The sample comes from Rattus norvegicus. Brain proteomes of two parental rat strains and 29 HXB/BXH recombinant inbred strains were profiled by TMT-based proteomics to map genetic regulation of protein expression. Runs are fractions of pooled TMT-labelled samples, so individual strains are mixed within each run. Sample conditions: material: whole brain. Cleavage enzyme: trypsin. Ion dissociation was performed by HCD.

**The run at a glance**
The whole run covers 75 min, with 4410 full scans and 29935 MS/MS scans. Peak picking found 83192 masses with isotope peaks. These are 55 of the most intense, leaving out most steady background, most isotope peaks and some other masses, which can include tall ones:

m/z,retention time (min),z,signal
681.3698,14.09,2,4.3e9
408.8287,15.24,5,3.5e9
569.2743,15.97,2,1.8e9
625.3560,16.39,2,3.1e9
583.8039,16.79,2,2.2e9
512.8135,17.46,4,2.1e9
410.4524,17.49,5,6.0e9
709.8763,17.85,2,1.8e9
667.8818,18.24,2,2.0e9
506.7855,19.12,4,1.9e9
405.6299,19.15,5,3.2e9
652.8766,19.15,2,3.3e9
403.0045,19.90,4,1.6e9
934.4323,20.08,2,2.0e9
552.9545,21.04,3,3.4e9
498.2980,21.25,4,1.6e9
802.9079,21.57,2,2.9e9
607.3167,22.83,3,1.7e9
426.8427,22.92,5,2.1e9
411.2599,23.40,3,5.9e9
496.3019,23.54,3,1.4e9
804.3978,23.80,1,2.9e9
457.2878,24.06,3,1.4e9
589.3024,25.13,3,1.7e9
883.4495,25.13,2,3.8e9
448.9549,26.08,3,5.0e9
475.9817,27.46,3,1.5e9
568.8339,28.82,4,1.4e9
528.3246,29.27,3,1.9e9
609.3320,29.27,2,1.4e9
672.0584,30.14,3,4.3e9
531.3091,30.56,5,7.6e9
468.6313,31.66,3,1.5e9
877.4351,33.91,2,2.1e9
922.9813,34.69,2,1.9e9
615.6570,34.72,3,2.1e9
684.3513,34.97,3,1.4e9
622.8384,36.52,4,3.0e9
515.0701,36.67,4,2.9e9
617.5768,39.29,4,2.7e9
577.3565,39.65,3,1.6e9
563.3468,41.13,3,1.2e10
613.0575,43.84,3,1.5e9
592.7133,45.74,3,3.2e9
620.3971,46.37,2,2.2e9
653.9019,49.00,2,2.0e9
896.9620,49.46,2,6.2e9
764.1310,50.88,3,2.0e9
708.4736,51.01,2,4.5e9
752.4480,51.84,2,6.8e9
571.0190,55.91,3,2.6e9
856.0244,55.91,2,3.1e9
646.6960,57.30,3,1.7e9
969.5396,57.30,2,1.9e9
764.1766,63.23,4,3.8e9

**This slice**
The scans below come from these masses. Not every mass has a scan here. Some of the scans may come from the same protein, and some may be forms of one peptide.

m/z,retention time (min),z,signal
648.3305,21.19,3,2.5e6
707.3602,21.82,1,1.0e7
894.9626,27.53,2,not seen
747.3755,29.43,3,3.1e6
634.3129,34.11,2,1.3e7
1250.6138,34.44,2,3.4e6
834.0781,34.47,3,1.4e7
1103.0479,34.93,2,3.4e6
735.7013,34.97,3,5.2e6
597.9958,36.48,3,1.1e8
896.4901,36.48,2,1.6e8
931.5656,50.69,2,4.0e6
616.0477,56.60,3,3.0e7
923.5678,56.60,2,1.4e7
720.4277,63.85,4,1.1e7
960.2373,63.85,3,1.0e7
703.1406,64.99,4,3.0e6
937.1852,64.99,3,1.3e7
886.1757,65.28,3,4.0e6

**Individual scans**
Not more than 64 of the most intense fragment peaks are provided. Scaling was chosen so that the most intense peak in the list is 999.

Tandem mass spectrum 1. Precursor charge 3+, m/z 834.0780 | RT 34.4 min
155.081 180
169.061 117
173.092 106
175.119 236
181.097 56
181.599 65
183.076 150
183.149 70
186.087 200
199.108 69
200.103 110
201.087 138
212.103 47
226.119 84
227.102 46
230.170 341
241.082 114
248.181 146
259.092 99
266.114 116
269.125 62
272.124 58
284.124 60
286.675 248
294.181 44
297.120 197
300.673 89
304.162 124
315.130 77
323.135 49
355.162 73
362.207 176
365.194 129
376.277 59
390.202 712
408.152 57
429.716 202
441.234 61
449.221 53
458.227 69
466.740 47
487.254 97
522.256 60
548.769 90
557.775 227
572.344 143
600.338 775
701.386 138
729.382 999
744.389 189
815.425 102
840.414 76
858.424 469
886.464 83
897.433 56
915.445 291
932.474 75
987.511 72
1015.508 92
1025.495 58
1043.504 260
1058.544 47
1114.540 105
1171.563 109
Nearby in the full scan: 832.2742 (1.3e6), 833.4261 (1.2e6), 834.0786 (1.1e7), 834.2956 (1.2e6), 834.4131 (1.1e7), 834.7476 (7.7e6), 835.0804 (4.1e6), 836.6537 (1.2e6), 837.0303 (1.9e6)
Possible sequences:
1. [TMT6plex]-C[Carbamidomethyl]PLEEGQAGAAEATAAPTLEER (prob. 0.99)
Source protein: G-protein-signaling modulator 1 (Gpsm1, Q9R080)
Annotated peaks: 155.081 is internal AT-H2O, 173.092 is internal AT, 175.119 is y1, 181.097 is internal PT-H2O, 183.076 is internal AE-H2O, 186.087 is internal GQ, 199.108 is internal PT, 200.103 is internal QA, 201.087 is internal AE, 230.170 is whole tag, 241.082 is internal EE-H2O, 259.092 is internal EE, 272.124 is internal AAE, 297.120 is internal EGQ-H2O, 304.162 is y2, 315.130 is internal EGQ, 362.207 is a1, 390.202 is b1, 441.234 is internal PTLE, 487.254 is b2, 572.344 is a3, 600.338 is b3, 701.386 is a4, 729.382 is b4, 744.389 is y6, 815.425 is y7, 840.414 is b5-H2O, 858.424 is b5, 886.464 is y8, 897.433 is b6-H2O, 915.445 is b6, 987.511 is y9, 1015.508 is a7, 1025.495 is b7-H2O, 1043.504 is b7, 1058.544 is y10, 1114.540 is b8, 1171.563 is b9

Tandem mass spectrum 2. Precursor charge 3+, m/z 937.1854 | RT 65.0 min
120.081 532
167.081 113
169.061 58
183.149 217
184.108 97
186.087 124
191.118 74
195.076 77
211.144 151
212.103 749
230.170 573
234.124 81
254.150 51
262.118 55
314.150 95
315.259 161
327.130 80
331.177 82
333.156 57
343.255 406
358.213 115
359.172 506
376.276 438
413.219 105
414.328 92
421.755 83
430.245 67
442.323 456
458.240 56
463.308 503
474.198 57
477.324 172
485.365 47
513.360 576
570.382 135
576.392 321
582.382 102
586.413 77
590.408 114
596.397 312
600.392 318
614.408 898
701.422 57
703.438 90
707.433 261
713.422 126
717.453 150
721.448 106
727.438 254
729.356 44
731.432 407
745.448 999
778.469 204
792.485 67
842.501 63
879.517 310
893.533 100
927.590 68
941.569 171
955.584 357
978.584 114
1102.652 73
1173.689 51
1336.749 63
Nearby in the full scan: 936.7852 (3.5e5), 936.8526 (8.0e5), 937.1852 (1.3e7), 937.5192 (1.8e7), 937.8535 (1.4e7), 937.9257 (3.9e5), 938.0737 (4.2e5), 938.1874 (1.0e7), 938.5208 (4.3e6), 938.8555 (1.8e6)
Possible sequences:
1. [TMT6plex]-LVATMPLFANADPNFVTAMLSK[TMT6plex] (prob. 0.99)
Source protein: Potassium/sodium hyperpolarization-activated cyclic nucleotide-gated channel 1 (Hcn1, Q9JKB0)
Annotated peaks: 120.081 is imm F, 183.149 is internal PL-CO, 184.108 is internal PN-CO, 186.087 is internal AN, 211.144 is internal PL, 212.103 is internal PN, 230.170 is whole tag, 234.124 is internal NF-CO, 262.118 is internal NF, 315.259 is a1, 327.130 is internal DPN, 333.156 is internal FAN, 343.255 is b1, 358.213 is internal PLF, 359.172 is internal PNF, 376.276 is y1, 414.328 is a2, 442.323 is b2, 458.240 is internal PNFV, 463.308 is y2, 474.198 is internal DPNF, 485.365 is a3, 513.360 is b3, 576.392 is y3, 586.413 is a4, 596.397 is b4-H2O, 614.408 is b4, 707.433 is y4, 717.453 is a5, 727.438 is b5-H2O, 745.448 is b5, 778.469 is y5, 842.501 is b6, 879.517 is y6, 927.590 is a7, 955.584 is b7, 978.584 is y7, 1102.652 is b8, 1173.689 is b9, 1336.749 is y10

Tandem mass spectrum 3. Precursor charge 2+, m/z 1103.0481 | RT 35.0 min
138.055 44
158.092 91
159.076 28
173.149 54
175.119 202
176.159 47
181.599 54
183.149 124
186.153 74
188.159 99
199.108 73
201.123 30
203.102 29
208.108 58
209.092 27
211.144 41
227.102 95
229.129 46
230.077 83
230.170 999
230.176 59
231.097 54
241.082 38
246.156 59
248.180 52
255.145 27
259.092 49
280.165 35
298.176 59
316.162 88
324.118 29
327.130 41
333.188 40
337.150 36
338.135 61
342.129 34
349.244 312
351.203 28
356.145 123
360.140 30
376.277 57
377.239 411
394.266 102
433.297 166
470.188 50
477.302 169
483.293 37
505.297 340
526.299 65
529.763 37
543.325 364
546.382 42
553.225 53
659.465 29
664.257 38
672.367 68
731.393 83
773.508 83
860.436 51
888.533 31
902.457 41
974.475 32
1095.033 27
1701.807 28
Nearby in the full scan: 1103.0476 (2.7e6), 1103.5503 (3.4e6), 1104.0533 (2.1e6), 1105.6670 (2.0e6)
Possible sequences:
1. [TMT6plex]-FQPEENTVETEEPLSAR (prob. 0.99)
Source protein: GRAM domain containing 4 (Gramd4, A0ABK0L2H7)
Annotated peaks: 158.092 is y1-NH3, 159.076 is internal SA, 175.119 is y1, 183.149 is internal PL-CO, 199.108 is internal PE-CO, 201.123 is internal TV, 203.102 is internal ET-CO, 209.092 is internal PE-H2O, 211.144 is internal PL, 227.102 is internal PE, 229.129 is y2-NH3, 230.170 is whole tag, 231.097 is internal ET, 241.082 is internal EE-H2O, 246.156 is y2, 259.092 is internal EE, 280.165 is internal PLS-H2O, 298.176 is internal PLS, 316.162 is y3-NH3, 333.188 is y3, 338.135 is internal PEE-H2O, 342.129 is internal ETE-H2O, 349.244 is a1, 356.145 is internal PEE, 360.140 is internal ETE, 377.239 is b1, 470.188 is internal PEEN, 477.302 is a2, 505.297 is b2, 526.299 is y5-NH3, 543.325 is y5, 672.367 is y6, 731.393 is b4, 860.436 is b5, 902.457 is y8, 974.475 is b6

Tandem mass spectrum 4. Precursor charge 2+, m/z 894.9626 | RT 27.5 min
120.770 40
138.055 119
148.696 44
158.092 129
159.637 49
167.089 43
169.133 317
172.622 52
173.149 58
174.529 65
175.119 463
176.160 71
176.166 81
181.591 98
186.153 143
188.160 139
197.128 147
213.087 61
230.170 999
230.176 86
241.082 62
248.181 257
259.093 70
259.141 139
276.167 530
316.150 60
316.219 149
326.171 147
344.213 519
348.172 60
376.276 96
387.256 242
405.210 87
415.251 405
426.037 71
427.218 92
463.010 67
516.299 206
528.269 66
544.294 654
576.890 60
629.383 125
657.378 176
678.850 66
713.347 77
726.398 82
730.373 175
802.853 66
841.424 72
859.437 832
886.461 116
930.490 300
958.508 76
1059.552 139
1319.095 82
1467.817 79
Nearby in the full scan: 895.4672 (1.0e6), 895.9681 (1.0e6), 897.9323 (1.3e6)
Possible sequences:
1. [TMT6plex]-NAEISDVTPVEETR (prob. 0.99)
Source protein: Guanine nucleotide-binding protein-like 3 (Gnl3, Q811S9)
Annotated peaks: 158.092 is y1-NH3, 169.133 is internal PV-CO, 175.119 is y1, 197.128 is internal PV, 230.170 is whole tag, 241.082 is internal EE-H2O, 259.093 is internal EE, 259.141 is y2-NH3, 276.167 is y2, 316.150 is internal ISD, 316.219 is a1, 326.171 is internal PVE, 344.213 is b1, 387.256 is a2, 405.210 is y3, 415.251 is b2, 427.218 is internal TPVE, 516.299 is a3, 544.294 is b3, 629.383 is a4, 657.378 is b4, 713.347 is y6-NH3, 726.398 is b5-H2O, 730.373 is y6, 841.424 is b6-H2O, 859.437 is b6, 930.490 is y8, 958.508 is b7, 1059.552 is b8

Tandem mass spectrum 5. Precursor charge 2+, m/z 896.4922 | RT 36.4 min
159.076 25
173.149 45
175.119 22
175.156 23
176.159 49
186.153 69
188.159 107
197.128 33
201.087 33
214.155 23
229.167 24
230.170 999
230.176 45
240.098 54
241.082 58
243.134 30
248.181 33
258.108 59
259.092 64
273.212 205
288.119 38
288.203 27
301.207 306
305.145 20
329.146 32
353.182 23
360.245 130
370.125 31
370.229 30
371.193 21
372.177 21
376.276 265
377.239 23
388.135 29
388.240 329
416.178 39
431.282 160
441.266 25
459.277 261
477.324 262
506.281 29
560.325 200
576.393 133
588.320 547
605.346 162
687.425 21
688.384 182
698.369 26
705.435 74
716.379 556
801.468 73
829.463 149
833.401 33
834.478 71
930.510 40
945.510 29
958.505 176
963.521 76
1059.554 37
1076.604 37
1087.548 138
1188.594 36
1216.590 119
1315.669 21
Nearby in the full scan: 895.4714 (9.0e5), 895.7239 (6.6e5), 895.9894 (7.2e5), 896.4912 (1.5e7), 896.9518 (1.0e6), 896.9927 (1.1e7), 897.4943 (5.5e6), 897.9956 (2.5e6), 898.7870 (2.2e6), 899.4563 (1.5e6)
Possible sequences:
1. [TMT6plex]-ASAEQIEEEVTK[TMT6plex] (prob. 0.99)
Source protein: Histidine--tRNA ligase, cytoplasmic (Hars1, Q4QQV4)
Annotated peaks: 159.076 is internal SA, 201.087 is internal AE, 230.170 is whole tag, 240.098 is internal EQ-H2O, 241.082 is internal EE-H2O, 243.134 is internal IE, 258.108 is internal EQ, 259.092 is internal EE, 273.212 is a1, 288.119 is internal SAE, 301.207 is b1, 329.146 is internal AEQ, 353.182 is internal EQI-H2O, 360.245 is a2, 370.125 is internal EEE-H2O, 370.229 is b2-H2O, 371.193 is internal EQI, 372.177 is internal IEE, 376.276 is y1, 388.135 is internal EEE, 388.240 is b2, 416.178 is internal SAEQ, 431.282 is a3, 441.266 is b3-H2O, 459.277 is b3, 477.324 is y2, 560.325 is a4, 576.393 is y3, 588.320 is b4, 687.425 is y4-H2O, 688.384 is a5, 698.369 is b5-H2O, 705.435 is y4, 716.379 is b5, 801.468 is a6, 829.463 is b6, 834.478 is y5, 930.510 is a7, 945.510 is y6-H2O, 958.505 is b7, 963.521 is y6, 1059.554 is a8, 1076.604 is y7, 1087.548 is b8, 1188.594 is a9, 1216.590 is b9, 1315.669 is b10

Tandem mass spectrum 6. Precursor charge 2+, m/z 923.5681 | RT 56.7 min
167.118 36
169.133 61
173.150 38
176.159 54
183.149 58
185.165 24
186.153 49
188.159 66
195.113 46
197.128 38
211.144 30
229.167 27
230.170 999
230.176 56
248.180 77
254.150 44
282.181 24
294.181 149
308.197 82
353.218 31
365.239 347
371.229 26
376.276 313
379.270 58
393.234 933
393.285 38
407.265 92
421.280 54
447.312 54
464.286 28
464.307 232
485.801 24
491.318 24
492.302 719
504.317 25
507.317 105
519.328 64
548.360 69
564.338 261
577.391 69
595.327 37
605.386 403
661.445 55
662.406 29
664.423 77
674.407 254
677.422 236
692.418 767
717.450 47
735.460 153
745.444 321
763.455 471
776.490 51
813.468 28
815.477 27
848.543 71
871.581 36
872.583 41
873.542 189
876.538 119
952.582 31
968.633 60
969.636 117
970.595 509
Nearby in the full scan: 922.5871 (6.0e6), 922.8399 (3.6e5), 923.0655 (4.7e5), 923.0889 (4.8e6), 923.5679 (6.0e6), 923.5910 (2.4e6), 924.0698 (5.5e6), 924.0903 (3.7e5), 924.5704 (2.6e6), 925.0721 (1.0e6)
Possible sequences:
1. [TMT6plex]-YVISAIPPVLGMK[TMT6plex] (prob. 0.99)
Source protein: Amine oxidase [flavin-containing] B (Maob, P19643)
Annotated peaks: 167.118 is internal PP-CO, 169.133 is internal PV-CO, 183.149 is internal IP-CO, 195.113 is internal PP, 197.128 is internal PV, 211.144 is internal IP, 230.170 is whole tag, 282.181 is internal AIP, 294.181 is internal PPV, 308.197 is internal IPP, 365.239 is a1, 371.229 is internal VISA, 376.276 is y1, 393.234 is b1, 407.265 is internal IPPV, 464.286 is internal PPVLG, 464.307 is a2, 485.801 is y7++, 492.302 is b2, 507.317 is y2, 564.338 is y3, 577.391 is a3, 595.327 is internal PPVLGM, 605.386 is b3, 664.423 is a4, 674.407 is b4-H2O, 677.422 is y4, 692.418 is b4, 735.460 is a5, 745.444 is b5-H2O, 763.455 is b5, 776.490 is y5, 848.543 is a6, 873.542 is y6, 876.538 is b6, 970.595 is y7

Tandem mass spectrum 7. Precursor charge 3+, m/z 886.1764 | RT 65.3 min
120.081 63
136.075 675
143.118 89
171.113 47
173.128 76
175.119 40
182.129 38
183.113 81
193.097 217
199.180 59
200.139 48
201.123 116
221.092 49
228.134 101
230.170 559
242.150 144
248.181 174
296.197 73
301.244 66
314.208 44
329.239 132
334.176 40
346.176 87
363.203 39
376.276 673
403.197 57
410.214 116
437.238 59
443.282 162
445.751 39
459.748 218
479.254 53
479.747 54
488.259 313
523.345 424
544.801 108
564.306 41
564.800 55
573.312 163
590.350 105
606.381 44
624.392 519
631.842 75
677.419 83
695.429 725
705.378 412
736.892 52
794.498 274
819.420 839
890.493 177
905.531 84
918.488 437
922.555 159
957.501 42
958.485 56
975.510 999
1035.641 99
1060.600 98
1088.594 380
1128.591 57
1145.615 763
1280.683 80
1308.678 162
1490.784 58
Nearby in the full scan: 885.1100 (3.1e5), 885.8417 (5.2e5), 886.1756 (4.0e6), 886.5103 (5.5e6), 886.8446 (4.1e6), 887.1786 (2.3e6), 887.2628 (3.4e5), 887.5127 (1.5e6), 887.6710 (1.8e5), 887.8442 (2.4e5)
Possible sequences:
1. [TMT6plex]-VNFDNVGLGYLSLLQVATFK[TMT6plex] (prob. 0.99)
Source protein: Sodium channel protein type 2 subunit alpha (Scn2a, P04775) (or a close relative)
Annotated peaks: 120.081 is imm F, 136.075 is imm Y, 143.118 is internal GL-CO, 171.113 is internal GL, 173.128 is internal LS-CO, 183.113 is internal LS-H2O, 193.097 is internal GY-CO, 200.139 is internal QV-CO, 201.123 is internal LS, 221.092 is internal GY, 228.134 is internal QV, 230.170 is whole tag, 242.150 is internal LQ, 296.197 is internal LSL-H2O, 301.244 is a1, 314.208 is internal LSL, 329.239 is b1, 334.176 is internal LGY, 376.276 is y1, 443.282 is b2, 523.345 is y2, 590.350 is b3, 606.381 is y3-H2O, 624.392 is y3, 677.419 is y4-H2O, 695.429 is y4, 705.378 is b4, 794.498 is y5, 819.420 is b5, 890.493 is a6, 905.531 is y6-NH3, 918.488 is b6, 922.555 is y6, 957.501 is b7-H2O, 958.485 is b7-NH3, 975.510 is b7, 1035.641 is y7, 1060.600 is a8, 1088.594 is b8, 1128.591 is b9-NH3, 1145.615 is b9, 1280.683 is a10, 1308.678 is b10, 1490.784 is b12-H2O

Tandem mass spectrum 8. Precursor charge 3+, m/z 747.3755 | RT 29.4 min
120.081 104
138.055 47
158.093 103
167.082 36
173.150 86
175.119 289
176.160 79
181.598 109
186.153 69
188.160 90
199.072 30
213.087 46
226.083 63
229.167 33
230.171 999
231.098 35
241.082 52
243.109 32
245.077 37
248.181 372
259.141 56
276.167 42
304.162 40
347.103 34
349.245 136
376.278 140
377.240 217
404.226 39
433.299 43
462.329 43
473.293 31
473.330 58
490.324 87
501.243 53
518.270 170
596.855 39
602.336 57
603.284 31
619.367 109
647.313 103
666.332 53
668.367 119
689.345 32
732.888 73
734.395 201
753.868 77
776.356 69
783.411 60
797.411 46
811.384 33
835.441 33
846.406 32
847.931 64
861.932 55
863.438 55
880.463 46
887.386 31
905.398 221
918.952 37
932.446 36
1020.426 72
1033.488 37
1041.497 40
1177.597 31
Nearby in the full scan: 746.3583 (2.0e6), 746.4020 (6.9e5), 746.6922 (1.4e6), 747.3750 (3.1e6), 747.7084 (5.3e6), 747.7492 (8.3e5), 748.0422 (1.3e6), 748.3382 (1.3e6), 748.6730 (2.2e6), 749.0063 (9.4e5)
Possible sequences:
1. [TMT6plex]-FLEDEK[TMT6plex]DEEENQTR (prob. 0.99)
Source protein: Leucine-rich repeat-containing protein 1 (Lrrc1, G3V6R4)
Annotated peaks: 120.081 is imm F, 158.093 is y1-NH3, 175.119 is y1, 230.171 is whole tag, 243.109 is internal NQ, 245.077 is internal ED, 259.141 is y2-NH3, 276.167 is y2, 349.245 is a1, 377.240 is b1, 404.226 is y3, 462.329 is a2, 473.293 is internal K[TMT6plex]D, 490.324 is b2, 501.243 is y4-NH3, 518.270 is y4, 602.336 is b6-NH3++, 619.367 is b3, 647.313 is y5, 668.367 is b7++, 689.345 is y9++, 732.888 is b8++, 734.395 is b4, 753.868 is y10++, 776.356 is y6, 797.411 is b9++, 811.384 is y11++, 835.441 is a5, 861.932 is b10++, 863.438 is b5, 887.386 is y7-H2O, 905.398 is y7, 918.952 is b11++, 932.446 is y13++, 1020.426 is y8

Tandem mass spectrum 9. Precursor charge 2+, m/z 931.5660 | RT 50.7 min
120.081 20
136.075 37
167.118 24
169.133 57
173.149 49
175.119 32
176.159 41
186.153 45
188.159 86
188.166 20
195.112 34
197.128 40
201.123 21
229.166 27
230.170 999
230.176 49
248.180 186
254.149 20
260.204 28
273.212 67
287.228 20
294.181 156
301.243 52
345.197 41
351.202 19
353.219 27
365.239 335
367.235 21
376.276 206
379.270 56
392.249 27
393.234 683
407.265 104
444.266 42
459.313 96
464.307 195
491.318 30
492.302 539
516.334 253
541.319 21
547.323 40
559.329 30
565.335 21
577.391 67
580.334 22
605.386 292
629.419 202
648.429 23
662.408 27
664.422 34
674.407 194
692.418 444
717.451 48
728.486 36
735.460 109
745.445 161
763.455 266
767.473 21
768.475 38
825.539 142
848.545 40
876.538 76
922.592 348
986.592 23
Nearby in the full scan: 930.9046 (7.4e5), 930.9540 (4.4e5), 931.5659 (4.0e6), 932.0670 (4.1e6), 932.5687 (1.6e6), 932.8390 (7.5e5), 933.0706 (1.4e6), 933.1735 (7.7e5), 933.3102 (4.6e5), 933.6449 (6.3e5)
Compared with scan 6, the neutral mass is about 16.00 Da heavier. Recurring here: scan 6's b1, b2, b3, b4, b5, b6 and y1. Shifted by that mass: scan 6's y3 to 580.334, y7 to 986.592.
Possible sequences:
1. [TMT6plex]-YVISAIPPVLGM[Oxidation]K[TMT6plex] (prob. 0.99)
Source protein: Amine oxidase [flavin-containing] B (Maob, P19643)
Annotated peaks: 136.075 is imm Y, 167.118 is internal PP-CO, 169.133 is internal PV-CO, 195.112 is internal PP, 197.128 is internal PV, 201.123 is internal IS, 230.170 is whole tag, 294.181 is internal PPV, 365.239 is a1, 367.235 is internal PVLG, 376.276 is y1, 393.234 is b1, 407.265 is internal IPPV, 459.313 is y2-CH4SO, 464.307 is a2, 492.302 is b2, 516.334 is y3-CH4SO, 577.391 is a3, 580.334 is y3, 605.386 is b3, 629.419 is y4-CH4SO, 664.422 is a4, 674.407 is b4-H2O, 692.418 is b4, 728.486 is y5-CH4SO, 735.460 is a5, 745.445 is b5-H2O, 763.455 is b5, 825.539 is y6-CH4SO, 848.545 is a6, 876.538 is b6, 922.592 is y7-CH4SO, 986.592 is y7

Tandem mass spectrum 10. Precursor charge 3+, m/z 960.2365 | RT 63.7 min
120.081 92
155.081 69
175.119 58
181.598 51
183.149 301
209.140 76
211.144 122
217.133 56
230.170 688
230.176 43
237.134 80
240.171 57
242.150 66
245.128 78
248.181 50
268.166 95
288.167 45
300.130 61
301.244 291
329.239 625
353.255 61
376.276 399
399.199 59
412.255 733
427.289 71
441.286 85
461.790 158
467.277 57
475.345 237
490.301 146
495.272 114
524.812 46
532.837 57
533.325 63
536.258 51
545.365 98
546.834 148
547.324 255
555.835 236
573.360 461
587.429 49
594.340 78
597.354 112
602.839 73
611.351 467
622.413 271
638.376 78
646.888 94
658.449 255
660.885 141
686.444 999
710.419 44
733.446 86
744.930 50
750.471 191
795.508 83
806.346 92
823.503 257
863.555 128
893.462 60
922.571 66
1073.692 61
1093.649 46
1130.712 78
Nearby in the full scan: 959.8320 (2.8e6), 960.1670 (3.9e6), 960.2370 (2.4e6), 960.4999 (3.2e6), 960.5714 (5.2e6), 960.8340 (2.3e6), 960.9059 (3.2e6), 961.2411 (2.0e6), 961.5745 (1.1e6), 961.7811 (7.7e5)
Possible sequences:
1. [TMT6plex]-VPFIHVGNQVVSELGPIIQFVK[TMT6plex] (prob. 0.99)
Source protein: Metaxin 2 (Mtx2, A0A8I5ZX94)
Annotated peaks: 120.081 is imm F, 155.081 is internal GP, 183.149 is internal PI-CO, 209.140 is internal HV-CO, 211.144 is internal PI, 217.133 is internal PF-CO, 230.170 is whole tag, 237.134 is internal HV, 242.150 is internal IQ, 245.128 is internal PF, 268.166 is internal LGP, 300.130 is internal GNQ, 301.244 is a1, 329.239 is b1, 376.276 is y1, 399.199 is internal VGNQ, 412.255 is b5++, 461.790 is b6++, 475.345 is y2, 490.301 is b7++, 495.272 is internal PFIH, 545.365 is a3, 547.324 is b8++, 573.360 is b3, 594.340 is internal PFIHV, 602.839 is b9-NH3++, 611.351 is b9++, 622.413 is y3, 658.449 is a4, 660.885 is b10++, 686.444 is b4, 710.419 is b11++, 733.446 is y4-NH3, 744.930 is b12-H2O++, 750.471 is y4, 795.508 is a5, 823.503 is b5, 863.555 is y5, 922.571 is b6, 1073.692 is y7, 1130.712 is y8

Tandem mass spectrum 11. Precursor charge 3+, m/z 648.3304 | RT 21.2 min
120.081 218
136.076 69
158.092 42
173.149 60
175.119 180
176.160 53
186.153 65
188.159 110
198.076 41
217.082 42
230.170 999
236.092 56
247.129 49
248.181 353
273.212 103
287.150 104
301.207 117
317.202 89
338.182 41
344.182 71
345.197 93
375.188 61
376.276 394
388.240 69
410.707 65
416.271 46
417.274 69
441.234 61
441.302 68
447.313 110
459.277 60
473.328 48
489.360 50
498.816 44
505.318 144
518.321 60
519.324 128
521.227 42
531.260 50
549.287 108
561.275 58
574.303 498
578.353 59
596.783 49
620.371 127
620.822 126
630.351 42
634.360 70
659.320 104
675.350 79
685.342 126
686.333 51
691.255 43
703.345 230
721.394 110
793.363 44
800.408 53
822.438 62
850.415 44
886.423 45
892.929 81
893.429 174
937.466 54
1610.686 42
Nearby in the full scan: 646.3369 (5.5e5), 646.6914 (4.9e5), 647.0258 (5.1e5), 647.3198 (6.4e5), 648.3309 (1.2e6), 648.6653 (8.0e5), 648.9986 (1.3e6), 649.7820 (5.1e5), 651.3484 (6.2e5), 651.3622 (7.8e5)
Possible sequences:
1. [TMT6plex]-ASADEFRDTSEEK[TMT6plex] (prob. 0.99)
Source protein: BRCA1-associated protein (Brap, A6J1D1)
Annotated peaks: 120.081 is imm F, 230.170 is whole tag, 273.212 is a1, 301.207 is b1, 376.276 is y1, 388.240 is b2, 459.277 is b3, 505.318 is y2, 561.275 is b8++, 574.303 is b4, 620.822 is y8++, 634.360 is y3, 675.350 is a5, 685.342 is y9++, 703.345 is b5, 721.394 is y4, 822.438 is y5, 850.415 is b6, 937.466 is y6

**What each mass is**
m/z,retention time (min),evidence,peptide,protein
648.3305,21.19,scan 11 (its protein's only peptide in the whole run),[TMT6plex]-ASADEFRDTSEEK[TMT6plex],Brap (rests on one peptide)
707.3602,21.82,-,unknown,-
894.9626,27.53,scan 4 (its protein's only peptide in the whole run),[TMT6plex]-NAEISDVTPVEETR,Gnl3 (rests on one peptide)
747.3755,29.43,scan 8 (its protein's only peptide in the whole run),[TMT6plex]-FLEDEK[TMT6plex]DEEENQTR,Lrrc1 (rests on one peptide)
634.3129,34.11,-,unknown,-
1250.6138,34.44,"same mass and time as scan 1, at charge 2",[TMT6plex]-C[Carbamidomethyl]PLEEGQAGAAEATAAPTLEER,Gpsm1
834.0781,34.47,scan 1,[TMT6plex]-C[Carbamidomethyl]PLEEGQAGAAEATAAPTLEER,Gpsm1
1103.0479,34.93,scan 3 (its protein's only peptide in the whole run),[TMT6plex]-FQPEENTVETEEPLSAR,Gramd4 (rests on one peptide)
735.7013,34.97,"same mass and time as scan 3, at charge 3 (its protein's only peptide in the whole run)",[TMT6plex]-FQPEENTVETEEPLSAR,Gramd4 (rests on one peptide)
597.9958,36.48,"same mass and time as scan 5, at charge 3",[TMT6plex]-ASAEQIEEEVTK[TMT6plex],Hars1
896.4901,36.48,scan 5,[TMT6plex]-ASAEQIEEEVTK[TMT6plex],Hars1
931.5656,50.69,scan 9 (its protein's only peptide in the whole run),[TMT6plex]-YVISAIPPVLGM[Oxidation]K[TMT6plex],Maob (rests on one peptide)
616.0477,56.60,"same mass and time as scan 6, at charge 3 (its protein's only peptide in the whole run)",[TMT6plex]-YVISAIPPVLGMK[TMT6plex],Maob (rests on one peptide)
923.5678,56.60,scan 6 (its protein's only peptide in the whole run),[TMT6plex]-YVISAIPPVLGMK[TMT6plex],Maob (rests on one peptide)
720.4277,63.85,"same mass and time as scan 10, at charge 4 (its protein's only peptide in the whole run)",[TMT6plex]-VPFIHVGNQVVSELGPIIQFVK[TMT6plex],Mtx2 (rests on one peptide)
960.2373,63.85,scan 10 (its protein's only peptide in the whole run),[TMT6plex]-VPFIHVGNQVVSELGPIIQFVK[TMT6plex],Mtx2 (rests on one peptide)
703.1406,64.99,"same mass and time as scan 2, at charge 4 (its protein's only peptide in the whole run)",[TMT6plex]-LVATMPLFANADPNFVTAMLSK[TMT6plex],Hcn1 (rests on one peptide)
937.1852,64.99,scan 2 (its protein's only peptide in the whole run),[TMT6plex]-LVATMPLFANADPNFVTAMLSK[TMT6plex],Hcn1 (rests on one peptide)
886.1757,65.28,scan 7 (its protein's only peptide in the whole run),[TMT6plex]-VNFDNVGLGYLSLLQVATFK[TMT6plex],Scn2a (or a close relative) (rests on one peptide)